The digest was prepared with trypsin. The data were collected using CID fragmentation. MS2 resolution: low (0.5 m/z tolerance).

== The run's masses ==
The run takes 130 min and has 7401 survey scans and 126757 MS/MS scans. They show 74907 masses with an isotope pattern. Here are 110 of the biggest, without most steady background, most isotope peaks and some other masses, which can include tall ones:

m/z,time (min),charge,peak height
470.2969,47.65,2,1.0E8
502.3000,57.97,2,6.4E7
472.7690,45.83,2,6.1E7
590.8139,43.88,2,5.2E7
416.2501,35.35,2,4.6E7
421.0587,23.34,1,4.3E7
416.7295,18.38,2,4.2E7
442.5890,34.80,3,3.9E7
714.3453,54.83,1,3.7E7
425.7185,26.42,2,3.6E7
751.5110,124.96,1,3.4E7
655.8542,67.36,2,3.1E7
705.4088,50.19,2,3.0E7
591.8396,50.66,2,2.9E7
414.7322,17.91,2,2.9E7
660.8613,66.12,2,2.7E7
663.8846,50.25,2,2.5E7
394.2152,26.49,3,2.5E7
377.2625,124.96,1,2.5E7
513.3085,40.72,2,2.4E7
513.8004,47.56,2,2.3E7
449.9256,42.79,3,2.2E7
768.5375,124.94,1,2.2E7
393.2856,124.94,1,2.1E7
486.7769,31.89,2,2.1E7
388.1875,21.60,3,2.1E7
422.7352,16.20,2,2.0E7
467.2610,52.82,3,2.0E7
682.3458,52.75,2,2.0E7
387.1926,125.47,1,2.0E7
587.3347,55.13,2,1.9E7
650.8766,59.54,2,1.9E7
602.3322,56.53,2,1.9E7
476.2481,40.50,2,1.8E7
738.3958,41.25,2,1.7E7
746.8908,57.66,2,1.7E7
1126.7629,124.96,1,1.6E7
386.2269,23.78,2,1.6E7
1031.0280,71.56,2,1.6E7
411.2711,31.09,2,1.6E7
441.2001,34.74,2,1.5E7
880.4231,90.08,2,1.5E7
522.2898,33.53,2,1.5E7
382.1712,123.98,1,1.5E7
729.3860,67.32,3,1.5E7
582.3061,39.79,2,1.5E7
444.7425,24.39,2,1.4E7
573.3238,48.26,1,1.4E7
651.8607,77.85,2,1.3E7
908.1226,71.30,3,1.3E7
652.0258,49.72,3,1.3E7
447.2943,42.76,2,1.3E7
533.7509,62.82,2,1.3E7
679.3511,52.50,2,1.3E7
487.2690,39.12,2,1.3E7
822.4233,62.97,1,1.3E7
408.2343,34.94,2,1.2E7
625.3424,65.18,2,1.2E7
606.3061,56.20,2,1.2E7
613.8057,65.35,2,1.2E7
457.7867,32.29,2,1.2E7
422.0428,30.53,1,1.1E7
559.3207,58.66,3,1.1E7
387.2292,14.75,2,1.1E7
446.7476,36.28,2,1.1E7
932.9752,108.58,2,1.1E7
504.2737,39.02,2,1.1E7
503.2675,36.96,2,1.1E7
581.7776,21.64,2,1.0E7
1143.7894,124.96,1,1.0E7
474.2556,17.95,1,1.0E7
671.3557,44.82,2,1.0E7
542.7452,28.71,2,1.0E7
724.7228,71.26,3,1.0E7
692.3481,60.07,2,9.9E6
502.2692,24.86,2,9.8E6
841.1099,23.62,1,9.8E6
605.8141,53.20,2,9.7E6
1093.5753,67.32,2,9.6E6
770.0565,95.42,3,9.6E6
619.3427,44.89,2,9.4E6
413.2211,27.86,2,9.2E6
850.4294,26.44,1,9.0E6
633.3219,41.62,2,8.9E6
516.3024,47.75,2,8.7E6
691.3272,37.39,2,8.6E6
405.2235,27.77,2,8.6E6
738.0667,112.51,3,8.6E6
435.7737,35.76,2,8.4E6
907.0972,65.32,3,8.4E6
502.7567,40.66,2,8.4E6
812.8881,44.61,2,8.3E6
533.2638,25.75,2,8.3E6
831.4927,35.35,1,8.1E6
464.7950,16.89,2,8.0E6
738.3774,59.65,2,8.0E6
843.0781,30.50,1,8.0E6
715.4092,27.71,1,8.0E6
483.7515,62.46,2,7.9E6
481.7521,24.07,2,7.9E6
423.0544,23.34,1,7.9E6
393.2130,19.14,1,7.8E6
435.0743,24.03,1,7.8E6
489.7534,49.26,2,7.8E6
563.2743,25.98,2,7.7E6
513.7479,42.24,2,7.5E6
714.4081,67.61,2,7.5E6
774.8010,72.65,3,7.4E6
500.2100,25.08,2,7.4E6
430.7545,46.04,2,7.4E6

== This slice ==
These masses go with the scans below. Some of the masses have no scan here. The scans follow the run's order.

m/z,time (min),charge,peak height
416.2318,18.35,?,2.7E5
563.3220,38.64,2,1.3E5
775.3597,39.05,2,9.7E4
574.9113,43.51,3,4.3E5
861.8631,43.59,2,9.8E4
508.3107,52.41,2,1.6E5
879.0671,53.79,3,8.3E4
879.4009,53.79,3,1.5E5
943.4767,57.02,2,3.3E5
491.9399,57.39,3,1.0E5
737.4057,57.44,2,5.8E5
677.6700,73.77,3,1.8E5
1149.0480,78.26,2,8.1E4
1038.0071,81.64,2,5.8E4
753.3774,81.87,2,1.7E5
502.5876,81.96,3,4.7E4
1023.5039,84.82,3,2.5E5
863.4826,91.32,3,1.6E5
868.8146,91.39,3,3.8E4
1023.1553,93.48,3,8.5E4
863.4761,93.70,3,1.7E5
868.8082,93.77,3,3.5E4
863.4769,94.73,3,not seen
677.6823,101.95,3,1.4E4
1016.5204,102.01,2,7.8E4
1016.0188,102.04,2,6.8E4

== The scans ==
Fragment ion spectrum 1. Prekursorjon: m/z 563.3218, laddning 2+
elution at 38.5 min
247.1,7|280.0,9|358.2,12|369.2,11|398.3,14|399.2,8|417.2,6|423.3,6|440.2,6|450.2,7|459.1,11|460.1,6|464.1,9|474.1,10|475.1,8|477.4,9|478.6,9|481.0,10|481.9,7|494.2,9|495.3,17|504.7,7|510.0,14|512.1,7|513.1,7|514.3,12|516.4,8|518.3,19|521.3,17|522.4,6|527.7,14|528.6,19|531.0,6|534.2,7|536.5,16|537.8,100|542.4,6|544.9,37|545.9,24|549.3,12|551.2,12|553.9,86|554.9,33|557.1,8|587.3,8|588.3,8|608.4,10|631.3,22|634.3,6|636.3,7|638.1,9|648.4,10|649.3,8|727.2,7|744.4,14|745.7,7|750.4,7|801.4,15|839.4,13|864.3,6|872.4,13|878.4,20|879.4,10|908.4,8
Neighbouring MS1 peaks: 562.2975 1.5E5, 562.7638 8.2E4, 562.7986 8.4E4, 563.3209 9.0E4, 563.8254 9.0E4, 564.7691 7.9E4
What it could be:
* GPVAGILTNQR	very strong, 99%
Peak assignments: 417.2 (y3+), 518.3 (y4+), 631.3 (y5+), 744.4 (y6+), 801.4 (y7+), 872.4 (y8+), 495.3 (b6+), 608.4 (b7+), 553.9 (precursor-H2O++)

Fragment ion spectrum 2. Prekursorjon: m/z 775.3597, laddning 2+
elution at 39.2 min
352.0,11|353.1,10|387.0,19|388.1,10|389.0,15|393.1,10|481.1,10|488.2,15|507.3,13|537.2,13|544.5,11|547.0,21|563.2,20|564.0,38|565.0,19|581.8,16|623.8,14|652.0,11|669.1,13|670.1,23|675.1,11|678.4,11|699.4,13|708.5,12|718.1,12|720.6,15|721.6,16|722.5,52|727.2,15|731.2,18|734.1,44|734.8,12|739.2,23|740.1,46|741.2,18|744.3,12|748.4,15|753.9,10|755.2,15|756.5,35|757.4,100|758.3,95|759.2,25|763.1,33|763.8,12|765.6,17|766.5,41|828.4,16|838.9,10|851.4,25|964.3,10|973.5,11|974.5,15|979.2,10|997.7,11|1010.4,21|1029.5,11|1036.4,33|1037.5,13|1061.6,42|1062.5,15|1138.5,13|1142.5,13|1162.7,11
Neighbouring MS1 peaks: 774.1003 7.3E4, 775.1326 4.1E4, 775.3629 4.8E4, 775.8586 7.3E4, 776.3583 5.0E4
What it could be:
* VLDWGQEGQESSSK	strong, 90%
Peak assignments: 537.2 (y5+), 722.5 (y7+), 851.4 (y8+), 1036.4 (y10+), 699.4 (b6+), 828.4 (b7+), 1142.5 (b10+), 766.5 (precursor-H2O++), 1037.5 (y10+ isotope)

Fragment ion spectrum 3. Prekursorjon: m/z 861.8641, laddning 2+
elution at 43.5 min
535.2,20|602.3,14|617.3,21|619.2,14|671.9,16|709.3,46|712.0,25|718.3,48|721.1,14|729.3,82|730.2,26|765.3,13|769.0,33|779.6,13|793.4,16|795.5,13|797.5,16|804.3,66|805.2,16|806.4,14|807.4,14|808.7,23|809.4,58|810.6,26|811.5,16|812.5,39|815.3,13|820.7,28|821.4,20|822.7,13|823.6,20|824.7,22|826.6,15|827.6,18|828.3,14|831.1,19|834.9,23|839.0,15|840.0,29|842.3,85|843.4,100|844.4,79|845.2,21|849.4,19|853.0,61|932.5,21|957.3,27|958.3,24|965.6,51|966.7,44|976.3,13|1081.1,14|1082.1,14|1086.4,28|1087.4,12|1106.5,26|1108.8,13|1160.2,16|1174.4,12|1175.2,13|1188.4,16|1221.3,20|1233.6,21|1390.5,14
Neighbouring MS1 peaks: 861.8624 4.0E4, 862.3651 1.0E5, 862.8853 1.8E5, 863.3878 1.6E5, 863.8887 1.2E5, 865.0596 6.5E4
What it could be:
* DATSDFEDIGHSDSAR	very strong, 99%
Peak assignments: 535.2 (y5+), 729.3 (y7+), 842.3 (y8+), 957.3 (y9+), 1086.4 (y10+), 1233.6 (y11+), 617.3 (y11++), 718.3 (y13++), 769.0 (y14++), 804.3 (y15++), 1188.4 (b11+), 1390.5 (b13+), 619.2 (b6-H2O+), 976.3 (b9-H2O+), 853.0 (precursor-H2O++), 730.2 (y7+ isotope), 1087.4 (y10+ isotope)

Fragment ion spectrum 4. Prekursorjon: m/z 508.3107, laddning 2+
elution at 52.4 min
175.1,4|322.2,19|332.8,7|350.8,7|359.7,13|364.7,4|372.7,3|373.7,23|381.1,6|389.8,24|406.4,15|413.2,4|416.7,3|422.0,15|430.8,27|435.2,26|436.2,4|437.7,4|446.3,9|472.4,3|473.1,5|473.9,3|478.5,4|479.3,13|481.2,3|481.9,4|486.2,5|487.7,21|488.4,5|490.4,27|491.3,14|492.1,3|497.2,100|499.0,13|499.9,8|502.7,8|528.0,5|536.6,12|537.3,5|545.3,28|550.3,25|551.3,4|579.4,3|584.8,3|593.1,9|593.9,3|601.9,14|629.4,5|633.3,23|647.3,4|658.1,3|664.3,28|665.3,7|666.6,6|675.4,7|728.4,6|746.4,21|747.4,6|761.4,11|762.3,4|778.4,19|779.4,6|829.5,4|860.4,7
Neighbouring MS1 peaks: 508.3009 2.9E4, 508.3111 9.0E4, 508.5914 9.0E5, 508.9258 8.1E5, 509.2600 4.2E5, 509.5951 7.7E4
What it could be:
* VSTVLEVLR	strong, 90%
Peak assignments: 175.1 (y1+), 829.5 (y7+)

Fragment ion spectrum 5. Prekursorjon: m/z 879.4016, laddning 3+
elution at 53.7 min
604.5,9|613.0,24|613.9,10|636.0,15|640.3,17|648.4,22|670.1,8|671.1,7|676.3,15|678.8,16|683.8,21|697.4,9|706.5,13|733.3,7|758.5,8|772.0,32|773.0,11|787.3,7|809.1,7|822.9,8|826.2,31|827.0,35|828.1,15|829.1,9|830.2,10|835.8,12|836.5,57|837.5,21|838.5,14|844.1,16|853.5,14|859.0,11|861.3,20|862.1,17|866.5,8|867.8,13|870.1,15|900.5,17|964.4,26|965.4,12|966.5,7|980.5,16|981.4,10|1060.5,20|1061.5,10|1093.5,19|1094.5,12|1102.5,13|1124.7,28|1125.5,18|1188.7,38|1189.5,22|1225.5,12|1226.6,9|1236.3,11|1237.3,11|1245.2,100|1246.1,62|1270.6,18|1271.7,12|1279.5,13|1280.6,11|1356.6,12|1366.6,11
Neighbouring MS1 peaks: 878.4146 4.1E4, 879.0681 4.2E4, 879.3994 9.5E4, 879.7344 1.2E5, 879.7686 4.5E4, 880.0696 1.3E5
What it could be:
* SQVVQHSSC[+57.0215]LVMWEQC[+57.0215]C[+57.0215]QQLK via the M+1 peak	very strong, 99%
Peak assignments: 676.3 (y5+), 964.4 (y7+), 1093.5 (y8+), 1279.5 (y9+), 853.5 (b8+), 1225.5 (b11+), 1356.6 (b12+), 678.8 (b12++), 772.0 (b13++), 900.5 (b15++), 980.5 (b16++), 1060.5 (b17++), 1124.7 (b18++), 1188.7 (b19++), 1245.2 (b20++), 836.5 (y6+ or b14++), 965.4 (y7+ isotope), 1094.5 (y8+ isotope), 1226.6 (b11+ isotope), 1280.6 (y9+ isotope)

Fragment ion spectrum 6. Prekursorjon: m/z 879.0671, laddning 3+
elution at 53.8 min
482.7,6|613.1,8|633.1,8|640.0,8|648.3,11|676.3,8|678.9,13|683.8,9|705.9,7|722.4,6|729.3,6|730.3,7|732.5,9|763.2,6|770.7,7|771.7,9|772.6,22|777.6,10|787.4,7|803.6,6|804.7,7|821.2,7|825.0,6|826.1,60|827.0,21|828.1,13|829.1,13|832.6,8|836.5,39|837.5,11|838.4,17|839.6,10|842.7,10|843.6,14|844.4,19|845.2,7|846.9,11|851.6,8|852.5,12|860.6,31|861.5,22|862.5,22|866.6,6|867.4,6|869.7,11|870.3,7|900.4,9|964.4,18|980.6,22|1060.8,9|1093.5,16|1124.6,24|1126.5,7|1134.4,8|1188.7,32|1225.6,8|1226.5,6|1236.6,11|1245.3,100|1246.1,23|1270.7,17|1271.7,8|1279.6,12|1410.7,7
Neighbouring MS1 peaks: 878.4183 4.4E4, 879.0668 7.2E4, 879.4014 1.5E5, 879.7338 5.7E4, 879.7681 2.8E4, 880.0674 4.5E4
What it could be:
* SQVVQHSSC[+57.0215]LVMWEQC[+57.0215]C[+57.0215]QQLK	very strong, 99%
Peak assignments: 676.3 (y5+), 964.4 (y7+), 482.7 (y7++), 1093.5 (y8+), 1279.6 (y9+), 1410.7 (y10+), 705.9 (y10++), 1126.5 (b10+), 1225.6 (b11+), 678.9 (b12++), 771.7 (b13++), 900.4 (b15++), 980.6 (b16++), 1060.8 (b17++), 1124.6 (b18++), 1188.7 (b19++), 1245.3 (b20++), 836.5 (y6+ or b14++), 1226.5 (b11+ isotope)

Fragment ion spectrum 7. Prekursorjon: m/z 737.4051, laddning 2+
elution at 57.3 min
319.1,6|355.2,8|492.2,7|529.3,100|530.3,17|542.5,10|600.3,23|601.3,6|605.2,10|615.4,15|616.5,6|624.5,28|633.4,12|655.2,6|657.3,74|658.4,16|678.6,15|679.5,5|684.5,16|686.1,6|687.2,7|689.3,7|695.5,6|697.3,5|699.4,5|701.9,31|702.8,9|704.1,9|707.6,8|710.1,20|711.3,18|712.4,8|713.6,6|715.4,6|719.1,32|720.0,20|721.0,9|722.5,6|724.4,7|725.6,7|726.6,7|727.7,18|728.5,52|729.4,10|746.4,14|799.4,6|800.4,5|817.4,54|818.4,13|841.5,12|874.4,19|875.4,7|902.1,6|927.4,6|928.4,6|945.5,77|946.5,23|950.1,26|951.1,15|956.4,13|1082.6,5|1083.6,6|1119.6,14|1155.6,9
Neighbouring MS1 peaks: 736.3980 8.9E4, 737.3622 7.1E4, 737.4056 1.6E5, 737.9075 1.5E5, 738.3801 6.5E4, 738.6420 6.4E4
What it could be:
* LIQYDLAGAPLGSR	very strong, 99%
Peak assignments: 319.1 (y3+), 529.3 (y5+), 600.3 (y6+), 657.3 (y7+), 841.5 (y9+), 956.4 (y10+), 1119.6 (y11+), 624.5 (y12++), 355.2 (b3+), 633.4 (b5+), 746.4 (b6+), 817.4 (b7+), 874.4 (b8+), 945.5 (b9+), 1155.6 (b11+), 799.4 (b7-H2O+), 927.4 (b9-H2O+), 605.2 (a5+), 615.4 (y12-H2O++ or b5-H2O+), 530.3 (y5+ isotope), 601.3 (y6+ isotope), 658.4 (y7+ isotope), 818.4 (b7+ isotope), 875.4 (b8+ isotope), 946.5 (b9+ isotope)

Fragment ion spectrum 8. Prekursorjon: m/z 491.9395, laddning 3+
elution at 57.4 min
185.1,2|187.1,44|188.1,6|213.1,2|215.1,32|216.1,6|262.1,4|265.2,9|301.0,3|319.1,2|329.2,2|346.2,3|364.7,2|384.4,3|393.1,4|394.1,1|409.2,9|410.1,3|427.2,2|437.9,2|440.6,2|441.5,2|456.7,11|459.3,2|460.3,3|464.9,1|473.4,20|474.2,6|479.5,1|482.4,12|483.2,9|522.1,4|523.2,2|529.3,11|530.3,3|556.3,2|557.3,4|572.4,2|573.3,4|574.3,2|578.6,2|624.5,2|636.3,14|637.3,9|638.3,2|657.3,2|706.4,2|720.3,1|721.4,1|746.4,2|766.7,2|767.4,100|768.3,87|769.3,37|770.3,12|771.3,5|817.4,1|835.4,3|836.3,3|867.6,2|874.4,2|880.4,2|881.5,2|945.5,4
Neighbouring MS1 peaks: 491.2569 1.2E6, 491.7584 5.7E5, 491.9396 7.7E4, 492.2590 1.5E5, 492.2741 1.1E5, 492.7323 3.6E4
Same neutral mass as scan 7, in a different charge state and at about the same time. Shared peaks include scan 7's b8+, b9+, y5+, y7+ and y12++.
What it could be:
* LIQYDLAGAPLGSR	strong, 90%
Peak assignments: 262.1 (y2+), 529.3 (y5+), 265.2 (y5++), 657.3 (y7+), 329.2 (y7++), 624.5 (y12++), 409.2 (b7++), 874.4 (b8+), 945.5 (b9+), 473.4 (b9++), 530.3 (y5+ isotope)

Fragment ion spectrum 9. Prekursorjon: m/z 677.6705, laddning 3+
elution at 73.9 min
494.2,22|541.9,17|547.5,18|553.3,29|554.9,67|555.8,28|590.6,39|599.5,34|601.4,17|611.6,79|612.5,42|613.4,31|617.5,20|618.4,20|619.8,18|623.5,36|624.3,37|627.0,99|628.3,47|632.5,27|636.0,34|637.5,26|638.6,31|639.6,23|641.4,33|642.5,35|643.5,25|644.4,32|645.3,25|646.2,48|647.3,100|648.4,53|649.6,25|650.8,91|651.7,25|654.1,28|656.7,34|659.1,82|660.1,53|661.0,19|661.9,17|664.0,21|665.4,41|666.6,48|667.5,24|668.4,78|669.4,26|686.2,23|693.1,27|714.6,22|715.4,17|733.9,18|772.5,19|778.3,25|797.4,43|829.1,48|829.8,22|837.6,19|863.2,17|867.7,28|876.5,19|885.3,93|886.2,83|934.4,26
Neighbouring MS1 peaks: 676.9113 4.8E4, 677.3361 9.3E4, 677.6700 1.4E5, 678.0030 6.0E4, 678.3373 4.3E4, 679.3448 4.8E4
What it could be:
* LFILDHHDNFMPFLDR via the M+1 peak	very strong, 99%
Peak assignments: 647.3 (y5+), 778.3 (y6+), 646.2 (y10++), 772.5 (y12++), 829.1 (y13++), 885.3 (y14++), 876.5 (b7+), 627.0 (b10++), 553.3 (b9++ or y13+++), 648.4 (y5+ isotope)

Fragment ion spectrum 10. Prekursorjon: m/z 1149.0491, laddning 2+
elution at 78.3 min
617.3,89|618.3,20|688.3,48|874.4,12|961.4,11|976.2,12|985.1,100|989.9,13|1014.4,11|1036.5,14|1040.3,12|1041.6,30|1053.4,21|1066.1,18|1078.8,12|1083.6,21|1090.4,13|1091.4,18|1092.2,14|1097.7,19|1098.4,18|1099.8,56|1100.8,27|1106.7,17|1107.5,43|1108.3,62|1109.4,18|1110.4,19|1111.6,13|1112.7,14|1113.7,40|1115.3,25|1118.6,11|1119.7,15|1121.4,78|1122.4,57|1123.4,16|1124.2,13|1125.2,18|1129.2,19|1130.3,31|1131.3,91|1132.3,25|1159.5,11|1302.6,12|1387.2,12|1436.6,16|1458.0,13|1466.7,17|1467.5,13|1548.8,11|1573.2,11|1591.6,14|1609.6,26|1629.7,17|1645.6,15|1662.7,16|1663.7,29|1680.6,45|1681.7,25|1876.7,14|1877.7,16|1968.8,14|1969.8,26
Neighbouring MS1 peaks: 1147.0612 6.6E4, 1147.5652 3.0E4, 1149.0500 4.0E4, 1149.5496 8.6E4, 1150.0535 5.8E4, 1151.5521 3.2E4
What it could be:
* NTLPLEYSEEC[+57.0215]SWAPVFVR	very strong, 99%
Peak assignments: 617.3 (y5+), 688.3 (y6+), 874.4 (y7+), 961.4 (y8+), 1121.4 (y9+), 1466.7 (y12+), 1629.7 (y13+), 1968.8 (y16+), 985.1 (y16++), 1041.6 (y17++), 1609.6 (b13+), 1680.6 (b14+), 1876.7 (b16+), 1159.5 (b10-NH3+), 1591.6 (b13-H2O+), 1662.7 (b14-H2O+), 1663.7 (b14-NH3+), 618.3 (y5+ isotope), 1122.4 (y9+ isotope), 1681.7 (b14+ isotope), 1877.7 (b16+ isotope)

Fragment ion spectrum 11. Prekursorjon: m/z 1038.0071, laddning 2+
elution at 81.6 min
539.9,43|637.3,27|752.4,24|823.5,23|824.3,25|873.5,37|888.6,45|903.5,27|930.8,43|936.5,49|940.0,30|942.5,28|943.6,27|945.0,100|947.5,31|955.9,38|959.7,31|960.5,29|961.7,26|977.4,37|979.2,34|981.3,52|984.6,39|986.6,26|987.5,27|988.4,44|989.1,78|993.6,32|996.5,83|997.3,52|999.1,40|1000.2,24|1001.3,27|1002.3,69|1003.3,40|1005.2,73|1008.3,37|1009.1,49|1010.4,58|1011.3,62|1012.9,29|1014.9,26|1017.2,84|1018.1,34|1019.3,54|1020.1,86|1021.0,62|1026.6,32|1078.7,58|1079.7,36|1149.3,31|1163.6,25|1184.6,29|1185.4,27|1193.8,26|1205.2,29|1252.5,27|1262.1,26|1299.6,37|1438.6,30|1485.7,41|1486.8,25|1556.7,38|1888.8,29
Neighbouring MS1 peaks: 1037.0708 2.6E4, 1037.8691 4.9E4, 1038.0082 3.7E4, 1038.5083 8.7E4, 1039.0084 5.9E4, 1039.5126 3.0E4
What it could be:
* NQYLAGDEFTLADLSHLPA	very strong, 99%
Peak assignments: 637.3 (y6+), 752.4 (y7+), 823.5 (y8+), 936.5 (y9+), 1184.6 (y11+), 1485.7 (y14+), 1556.7 (y15+), 981.3 (y18++), 1252.5 (b11+), 1438.6 (b13+), 888.6 (b16++), 1888.8 (b17+), 945.0 (b17++), 993.6 (b18++), 873.5 (b8-H2O+), 1185.4 (y11+ isotope), 1486.8 (y14+ isotope)

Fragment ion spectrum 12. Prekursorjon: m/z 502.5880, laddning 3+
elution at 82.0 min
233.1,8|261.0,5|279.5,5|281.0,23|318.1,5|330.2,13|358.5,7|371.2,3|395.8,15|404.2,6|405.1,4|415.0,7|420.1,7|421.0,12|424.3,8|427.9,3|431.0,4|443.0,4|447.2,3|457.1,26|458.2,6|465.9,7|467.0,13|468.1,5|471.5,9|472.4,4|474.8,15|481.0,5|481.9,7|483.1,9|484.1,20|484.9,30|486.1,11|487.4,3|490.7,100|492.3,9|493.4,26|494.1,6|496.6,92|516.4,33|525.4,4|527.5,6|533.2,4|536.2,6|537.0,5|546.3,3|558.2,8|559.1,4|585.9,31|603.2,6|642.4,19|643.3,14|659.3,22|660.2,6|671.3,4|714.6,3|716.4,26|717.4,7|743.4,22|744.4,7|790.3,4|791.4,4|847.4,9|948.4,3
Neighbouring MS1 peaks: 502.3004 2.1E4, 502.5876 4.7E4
What it could be:
* FGIVEGLMTTVHAM	very strong, 99%
Peak assignments: 457.1 (y4+), 558.2 (y5+), 659.3 (y6+), 330.2 (y6++), 790.3 (y7+), 395.8 (y7++), 318.1 (b3+), 546.3 (b5+), 603.2 (b6+), 716.4 (b7+), 847.4 (b8+), 424.3 (b8++), 948.4 (b9+), 474.8 (b9++), 585.9 (y11-H2O++), 516.4 (b10-H2O++), 496.6 (precursor-H2O+++), 458.2 (y4+ isotope), 660.2 (y6+ isotope), 717.4 (b7+ isotope)

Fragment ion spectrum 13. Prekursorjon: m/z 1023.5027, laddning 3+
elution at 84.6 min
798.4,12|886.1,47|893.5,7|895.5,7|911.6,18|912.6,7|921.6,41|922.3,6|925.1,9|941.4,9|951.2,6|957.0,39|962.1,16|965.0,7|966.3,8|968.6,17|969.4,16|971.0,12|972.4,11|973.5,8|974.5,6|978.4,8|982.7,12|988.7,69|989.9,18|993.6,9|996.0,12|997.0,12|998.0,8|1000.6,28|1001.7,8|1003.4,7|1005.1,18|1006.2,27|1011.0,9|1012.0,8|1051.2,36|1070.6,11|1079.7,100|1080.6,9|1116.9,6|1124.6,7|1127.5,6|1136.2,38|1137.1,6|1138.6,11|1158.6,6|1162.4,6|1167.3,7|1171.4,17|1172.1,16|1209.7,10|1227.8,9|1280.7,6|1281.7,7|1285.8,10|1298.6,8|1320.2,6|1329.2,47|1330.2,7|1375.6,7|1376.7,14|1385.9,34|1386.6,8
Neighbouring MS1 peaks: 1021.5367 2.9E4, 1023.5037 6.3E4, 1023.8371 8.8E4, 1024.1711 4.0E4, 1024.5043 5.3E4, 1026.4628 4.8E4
What it could be:
* NALLSDIAIGTSAAPTFFPAHYFETNDGK	strong, 90%
Peak assignments: 886.1 (y15++), 921.6 (y16++), 957.0 (y17++), 1000.6 (y18++), 1051.2 (y19++), 1079.7 (y20++), 1136.2 (y21++), 1285.8 (y24++), 1329.2 (y25++), 1385.9 (y26++), 962.1 (y27+++), 798.4 (b8+), 911.6 (b9+), 968.6 (b10+), 1227.8 (b13+), 1298.6 (b14+), 1375.6 (b26++), 893.5 (b9-H2O+), 1138.6 (b12-H2O+), 1209.7 (b13-H2O+), 912.6 (b9+ isotope)

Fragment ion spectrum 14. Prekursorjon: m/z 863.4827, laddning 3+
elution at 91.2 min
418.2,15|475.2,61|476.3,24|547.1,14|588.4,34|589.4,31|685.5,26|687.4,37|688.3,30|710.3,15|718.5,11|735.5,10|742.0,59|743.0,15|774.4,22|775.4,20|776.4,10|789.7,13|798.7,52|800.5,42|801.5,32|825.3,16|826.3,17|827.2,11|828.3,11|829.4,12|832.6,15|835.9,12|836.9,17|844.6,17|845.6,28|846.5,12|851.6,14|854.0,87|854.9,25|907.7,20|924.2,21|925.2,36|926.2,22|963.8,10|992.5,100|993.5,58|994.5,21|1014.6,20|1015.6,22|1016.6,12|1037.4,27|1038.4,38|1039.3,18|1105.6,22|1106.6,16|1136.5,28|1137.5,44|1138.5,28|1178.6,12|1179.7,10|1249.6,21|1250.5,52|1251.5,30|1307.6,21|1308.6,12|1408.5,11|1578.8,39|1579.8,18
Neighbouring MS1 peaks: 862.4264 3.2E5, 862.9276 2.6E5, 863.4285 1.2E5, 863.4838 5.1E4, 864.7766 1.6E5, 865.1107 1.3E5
What it could be:
* NVYNGLLSPGQLLIIPQNYVIMK via the M+1 peak	strong, 85%
Peak assignments: 992.5 (y8+), 1105.6 (y9+), 907.7 (y16++), 774.4 (b7+), 1015.6 (b10+), 685.5 (b13++), 742.0 (b14++), 798.7 (b15++), 789.7 (b15-H2O++), 993.5 (y8+ isotope), 1016.6 (b10+ isotope), 1106.6 (y9+ isotope)

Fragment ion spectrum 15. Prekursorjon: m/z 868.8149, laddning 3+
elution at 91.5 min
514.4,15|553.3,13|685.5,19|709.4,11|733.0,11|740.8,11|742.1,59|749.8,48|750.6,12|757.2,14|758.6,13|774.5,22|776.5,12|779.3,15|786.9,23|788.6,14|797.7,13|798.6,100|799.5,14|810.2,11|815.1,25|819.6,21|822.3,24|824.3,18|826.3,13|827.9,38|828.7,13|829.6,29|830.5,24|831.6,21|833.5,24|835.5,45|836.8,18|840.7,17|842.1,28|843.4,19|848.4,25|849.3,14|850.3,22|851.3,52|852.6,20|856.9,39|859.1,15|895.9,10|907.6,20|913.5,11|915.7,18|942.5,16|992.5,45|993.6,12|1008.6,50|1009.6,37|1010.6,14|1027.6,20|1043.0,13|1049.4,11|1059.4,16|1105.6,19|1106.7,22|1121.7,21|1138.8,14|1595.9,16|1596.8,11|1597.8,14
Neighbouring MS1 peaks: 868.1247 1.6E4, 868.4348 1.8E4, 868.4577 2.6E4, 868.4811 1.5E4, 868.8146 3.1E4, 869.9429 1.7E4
What it could be:
* NVYNGLLSPGQLLIIPQNYVIM[+15.9949]K via the M+1 peak	weak, 60%
Peak assignments: 1008.6 (y8+), 1121.7 (y9+), 915.7 (y16++), 774.5 (b7+), 685.5 (b13++), 742.1 (b14++), 1595.9 (b15+), 798.6 (b15++), 733.0 (b14-H2O++), 833.5 (a8+), 1009.6 (y8+ isotope), 1596.8 (b15+ isotope)

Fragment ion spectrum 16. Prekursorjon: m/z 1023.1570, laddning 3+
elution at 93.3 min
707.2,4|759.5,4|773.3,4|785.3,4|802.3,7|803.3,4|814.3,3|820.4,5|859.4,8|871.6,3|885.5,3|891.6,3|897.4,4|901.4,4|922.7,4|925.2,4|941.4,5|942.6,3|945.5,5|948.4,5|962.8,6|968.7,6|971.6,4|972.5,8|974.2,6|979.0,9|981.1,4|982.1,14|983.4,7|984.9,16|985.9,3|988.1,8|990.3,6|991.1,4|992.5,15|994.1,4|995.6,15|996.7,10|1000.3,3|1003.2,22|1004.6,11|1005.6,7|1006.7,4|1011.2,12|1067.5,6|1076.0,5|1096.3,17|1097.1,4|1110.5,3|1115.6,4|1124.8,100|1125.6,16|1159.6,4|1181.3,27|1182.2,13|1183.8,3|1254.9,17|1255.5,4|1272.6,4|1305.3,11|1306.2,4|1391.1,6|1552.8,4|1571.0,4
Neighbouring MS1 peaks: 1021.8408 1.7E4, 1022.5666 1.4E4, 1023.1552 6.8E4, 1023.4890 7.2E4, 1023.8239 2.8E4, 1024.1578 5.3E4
What it could be:
* ATNGDTFLGGEDFDNTLLEYLVSEYKR	strong, 90%
Peak assignments: 945.5 (y15++), 1003.2 (y16++), 1067.5 (y17++), 1096.3 (y18++), 1124.8 (y19++), 1181.3 (y20++), 1254.9 (y21++), 1305.3 (y22++), 1391.1 (y24++), 820.4 (b8+), 859.4 (b9-H2O+)

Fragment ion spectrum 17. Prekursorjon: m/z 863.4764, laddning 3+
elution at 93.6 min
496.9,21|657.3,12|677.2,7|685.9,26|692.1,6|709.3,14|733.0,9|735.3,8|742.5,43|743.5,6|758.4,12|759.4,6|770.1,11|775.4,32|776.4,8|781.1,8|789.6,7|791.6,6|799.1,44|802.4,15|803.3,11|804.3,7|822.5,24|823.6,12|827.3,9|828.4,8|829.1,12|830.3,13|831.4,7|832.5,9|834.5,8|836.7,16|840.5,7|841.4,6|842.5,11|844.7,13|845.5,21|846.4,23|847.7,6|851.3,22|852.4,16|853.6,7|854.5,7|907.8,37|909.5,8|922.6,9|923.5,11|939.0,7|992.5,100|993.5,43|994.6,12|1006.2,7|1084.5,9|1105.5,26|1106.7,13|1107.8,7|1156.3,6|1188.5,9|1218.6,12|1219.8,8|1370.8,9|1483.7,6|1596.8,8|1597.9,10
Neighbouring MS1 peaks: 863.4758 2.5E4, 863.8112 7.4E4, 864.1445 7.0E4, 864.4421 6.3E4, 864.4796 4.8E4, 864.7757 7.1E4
What it could be:
* NVYN[+0.9840]GLLSPGQLLIIPQNYVIMK	moderate, 80%
Peak assignments: 992.5 (y8+), 496.9 (y8++), 1105.5 (y9+), 1218.6 (y10+), 907.8 (y16++), 1188.5 (y21++), 775.4 (b7+), 1370.8 (b13+), 685.9 (b13++), 1483.7 (b14+), 742.5 (b14++), 1596.8 (b15+), 799.1 (b15++), 847.7 (b16++), 1156.3 (b21++), 758.4 (b7-NH3+), 759.4 (b7-NH3+ isotope), 776.4 (b7+ isotope), 993.5 (y8+ isotope), 1219.8 (y10+ isotope), 1597.9 (b15+ isotope)

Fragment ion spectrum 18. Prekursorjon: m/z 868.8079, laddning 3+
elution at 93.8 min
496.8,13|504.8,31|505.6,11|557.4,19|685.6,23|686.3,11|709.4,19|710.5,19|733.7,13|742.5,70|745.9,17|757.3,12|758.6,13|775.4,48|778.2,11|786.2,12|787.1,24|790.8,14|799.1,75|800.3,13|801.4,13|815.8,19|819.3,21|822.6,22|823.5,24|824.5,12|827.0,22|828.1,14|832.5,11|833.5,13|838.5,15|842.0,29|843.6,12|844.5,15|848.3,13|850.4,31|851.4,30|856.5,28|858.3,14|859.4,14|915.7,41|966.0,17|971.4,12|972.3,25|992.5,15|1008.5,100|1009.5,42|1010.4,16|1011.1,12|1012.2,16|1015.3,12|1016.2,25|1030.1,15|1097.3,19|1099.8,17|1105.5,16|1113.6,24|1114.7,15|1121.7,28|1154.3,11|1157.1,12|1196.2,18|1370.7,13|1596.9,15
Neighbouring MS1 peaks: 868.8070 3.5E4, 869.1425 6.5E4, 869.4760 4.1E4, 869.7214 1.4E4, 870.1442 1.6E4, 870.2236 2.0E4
What it could be:
* NVYN[+0.9840]GLLSPGQLLIIPQNYVIM[+15.9949]K	moderate, 80%
Peak assignments: 1008.5 (y8+), 504.8 (y8++), 1121.7 (y9+), 823.5 (y14++), 915.7 (y16++), 972.3 (y17++), 1196.2 (y21++), 775.4 (b7+), 1370.7 (b13+), 742.5 (b14++), 1596.9 (b15+), 799.1 (b15++), 1099.8 (b20++), 757.3 (b7-H2O+), 1009.5 (y8+ isotope)

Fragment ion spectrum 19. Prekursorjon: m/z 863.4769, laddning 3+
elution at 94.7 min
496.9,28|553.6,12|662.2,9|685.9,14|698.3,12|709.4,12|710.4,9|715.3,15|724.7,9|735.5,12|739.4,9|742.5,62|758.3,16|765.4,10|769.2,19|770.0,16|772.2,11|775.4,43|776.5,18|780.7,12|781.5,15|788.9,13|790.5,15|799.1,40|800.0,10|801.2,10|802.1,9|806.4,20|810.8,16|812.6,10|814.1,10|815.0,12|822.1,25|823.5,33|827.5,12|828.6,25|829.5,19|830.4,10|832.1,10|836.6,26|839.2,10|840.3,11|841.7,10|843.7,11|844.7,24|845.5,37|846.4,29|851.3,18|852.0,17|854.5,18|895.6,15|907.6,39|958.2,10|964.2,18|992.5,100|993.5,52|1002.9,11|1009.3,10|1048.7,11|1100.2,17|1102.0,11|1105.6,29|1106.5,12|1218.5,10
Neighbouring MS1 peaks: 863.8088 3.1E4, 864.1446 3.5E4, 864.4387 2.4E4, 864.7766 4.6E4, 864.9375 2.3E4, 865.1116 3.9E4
What it could be:
* NVYN[+0.9840]GLLSPGQLLIIPQNYVIMK	moderate, 80%
* N[+0.9840]VYNGLLSPGQLLIIPQNYVIMK	very weak, 5%
The peaks do not settle the modification site.
Peak assignments (top candidate): 895.6 (y7+), 992.5 (y8+), 1105.6 (y9+), 1218.5 (y10+), 907.6 (y16++), 964.2 (y17++), 662.2 (b6+), 775.4 (b7+), 685.9 (b13++), 742.5 (b14++), 799.1 (b15++), 758.3 (b7-NH3+), 776.5 (b7+ isotope), 993.5 (y8+ isotope)

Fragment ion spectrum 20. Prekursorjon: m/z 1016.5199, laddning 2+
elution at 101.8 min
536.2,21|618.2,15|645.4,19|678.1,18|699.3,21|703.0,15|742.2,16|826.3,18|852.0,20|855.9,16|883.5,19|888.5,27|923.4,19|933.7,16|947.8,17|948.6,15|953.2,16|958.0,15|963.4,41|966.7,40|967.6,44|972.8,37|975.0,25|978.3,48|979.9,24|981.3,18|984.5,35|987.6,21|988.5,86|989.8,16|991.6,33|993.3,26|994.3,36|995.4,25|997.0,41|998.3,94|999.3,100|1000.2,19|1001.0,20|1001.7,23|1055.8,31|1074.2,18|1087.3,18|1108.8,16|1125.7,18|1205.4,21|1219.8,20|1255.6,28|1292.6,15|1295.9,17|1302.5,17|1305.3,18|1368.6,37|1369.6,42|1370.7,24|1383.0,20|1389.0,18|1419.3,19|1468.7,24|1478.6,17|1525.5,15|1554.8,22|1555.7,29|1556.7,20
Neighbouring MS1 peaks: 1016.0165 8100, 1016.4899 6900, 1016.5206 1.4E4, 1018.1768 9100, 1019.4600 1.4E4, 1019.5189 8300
What it could be:
* ETVFSVNEIEALYELFK via the M+1 peak	moderate, 75%
* VNSSTRLVSSSSSSHRSPR via the M+1 peak	very weak, 5%
Another sequence also explains some of the peaks.
Peak assignments (top candidate): 699.3 (y5+), 883.5 (y7+), 1125.7 (y9+), 1368.6 (y11+), 1554.8 (y13+), 645.4 (b6-H2O+), 888.5 (b8-H2O+), 536.2 (y4+ or a5+)

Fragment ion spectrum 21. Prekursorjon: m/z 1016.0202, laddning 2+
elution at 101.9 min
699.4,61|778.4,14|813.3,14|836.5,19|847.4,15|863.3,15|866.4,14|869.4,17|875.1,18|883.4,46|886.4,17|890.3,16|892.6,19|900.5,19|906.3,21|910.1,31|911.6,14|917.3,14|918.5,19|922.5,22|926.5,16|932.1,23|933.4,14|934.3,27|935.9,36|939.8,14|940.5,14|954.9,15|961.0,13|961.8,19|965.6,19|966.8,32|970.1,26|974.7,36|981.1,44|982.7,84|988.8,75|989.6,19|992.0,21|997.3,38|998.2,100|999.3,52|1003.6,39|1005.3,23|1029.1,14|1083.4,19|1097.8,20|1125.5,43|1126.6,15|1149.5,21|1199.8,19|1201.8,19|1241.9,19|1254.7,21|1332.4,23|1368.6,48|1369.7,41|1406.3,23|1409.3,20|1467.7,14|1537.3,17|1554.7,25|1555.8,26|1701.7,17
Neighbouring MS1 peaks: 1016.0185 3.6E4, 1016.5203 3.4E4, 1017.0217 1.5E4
What it could be:
* ETVFSVNEIEALYELFK	very strong, 99%
Peak assignments: 699.4 (y5+), 883.4 (y7+), 1125.5 (y9+), 1254.7 (y10+), 1368.6 (y11+), 1467.7 (y12+), 1554.7 (y13+), 1701.7 (y14+), 906.3 (b8+), 866.4 (y7-NH3+), 1126.6 (y9+ isotope), 1369.7 (y11+ isotope), 1555.8 (y13+ isotope)

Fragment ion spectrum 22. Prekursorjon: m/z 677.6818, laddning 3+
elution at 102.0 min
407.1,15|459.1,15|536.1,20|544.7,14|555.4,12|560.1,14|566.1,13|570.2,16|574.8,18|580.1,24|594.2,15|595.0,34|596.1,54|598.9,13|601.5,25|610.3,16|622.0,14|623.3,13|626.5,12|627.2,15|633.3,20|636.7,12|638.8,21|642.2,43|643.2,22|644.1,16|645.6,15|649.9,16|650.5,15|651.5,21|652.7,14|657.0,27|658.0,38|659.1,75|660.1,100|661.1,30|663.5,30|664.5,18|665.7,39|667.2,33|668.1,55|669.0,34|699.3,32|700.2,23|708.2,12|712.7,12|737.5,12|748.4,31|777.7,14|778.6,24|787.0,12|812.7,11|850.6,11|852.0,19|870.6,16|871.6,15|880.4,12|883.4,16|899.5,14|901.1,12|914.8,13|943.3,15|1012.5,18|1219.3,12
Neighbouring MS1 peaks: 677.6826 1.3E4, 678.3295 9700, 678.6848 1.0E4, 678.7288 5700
What it could be:
* ETVFSVNEIEALYELFK	strong, 90%
Peak assignments: 407.1 (y3+), 536.1 (y4+), 699.3 (y5+), 883.4 (y7+), 1012.5 (y8+), 901.1 (y15++), 574.8 (b10++), 610.3 (b11++), 667.2 (b12++), 748.4 (b13++), 459.1 (b4-H2O+), 658.0 (b12-H2O++)

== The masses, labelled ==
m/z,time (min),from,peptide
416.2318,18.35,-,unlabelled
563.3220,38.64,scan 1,GPVAGILTNQR
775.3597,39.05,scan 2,VLDWGQEGQESSSK
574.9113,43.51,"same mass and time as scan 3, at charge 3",DATSDFEDIGHSDSAR
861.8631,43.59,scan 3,DATSDFEDIGHSDSAR
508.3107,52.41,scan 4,VSTVLEVLR
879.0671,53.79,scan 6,SQVVQHSSC[+57.0215]LVMWEQC[+57.0215]C[+57.0215]QQLK
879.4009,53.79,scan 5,SQVVQHSSC[+57.0215]LVMWEQC[+57.0215]C[+57.0215]QQLK via the M+1 peak
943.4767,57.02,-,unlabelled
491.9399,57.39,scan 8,LIQYDLAGAPLGSR
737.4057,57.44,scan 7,LIQYDLAGAPLGSR
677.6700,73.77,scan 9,LFILDHHDNFMPFLDR via the M+1 peak
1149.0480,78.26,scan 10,NTLPLEYSEEC[+57.0215]SWAPVFVR
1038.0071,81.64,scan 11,NQYLAGDEFTLADLSHLPA
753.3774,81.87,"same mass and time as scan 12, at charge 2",FGIVEGLMTTVHAM
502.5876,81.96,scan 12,FGIVEGLMTTVHAM
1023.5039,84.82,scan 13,NALLSDIAIGTSAAPTFFPAHYFETNDGK
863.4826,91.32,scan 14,NVYNGLLSPGQLLIIPQNYVIMK via the M+1 peak
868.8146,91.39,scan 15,NVYNGLLSPGQLLIIPQNYVIM[+15.9949]K via the M+1 peak (uncertain)
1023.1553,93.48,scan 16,ATNGDTFLGGEDFDNTLLEYLVSEYKR
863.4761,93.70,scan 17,NVYN[+0.9840]GLLSPGQLLIIPQNYVIMK (uncertain)
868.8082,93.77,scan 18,NVYN[+0.9840]GLLSPGQLLIIPQNYVIM[+15.9949]K (uncertain)
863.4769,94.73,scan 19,NVYN[+0.9840]GLLSPGQLLIIPQNYVIMK (site uncertain)
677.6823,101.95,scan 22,ETVFSVNEIEALYELFK
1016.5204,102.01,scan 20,ETVFSVNEIEALYELFK via the M+1 peak (uncertain)
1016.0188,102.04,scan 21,ETVFSVNEIEALYELFK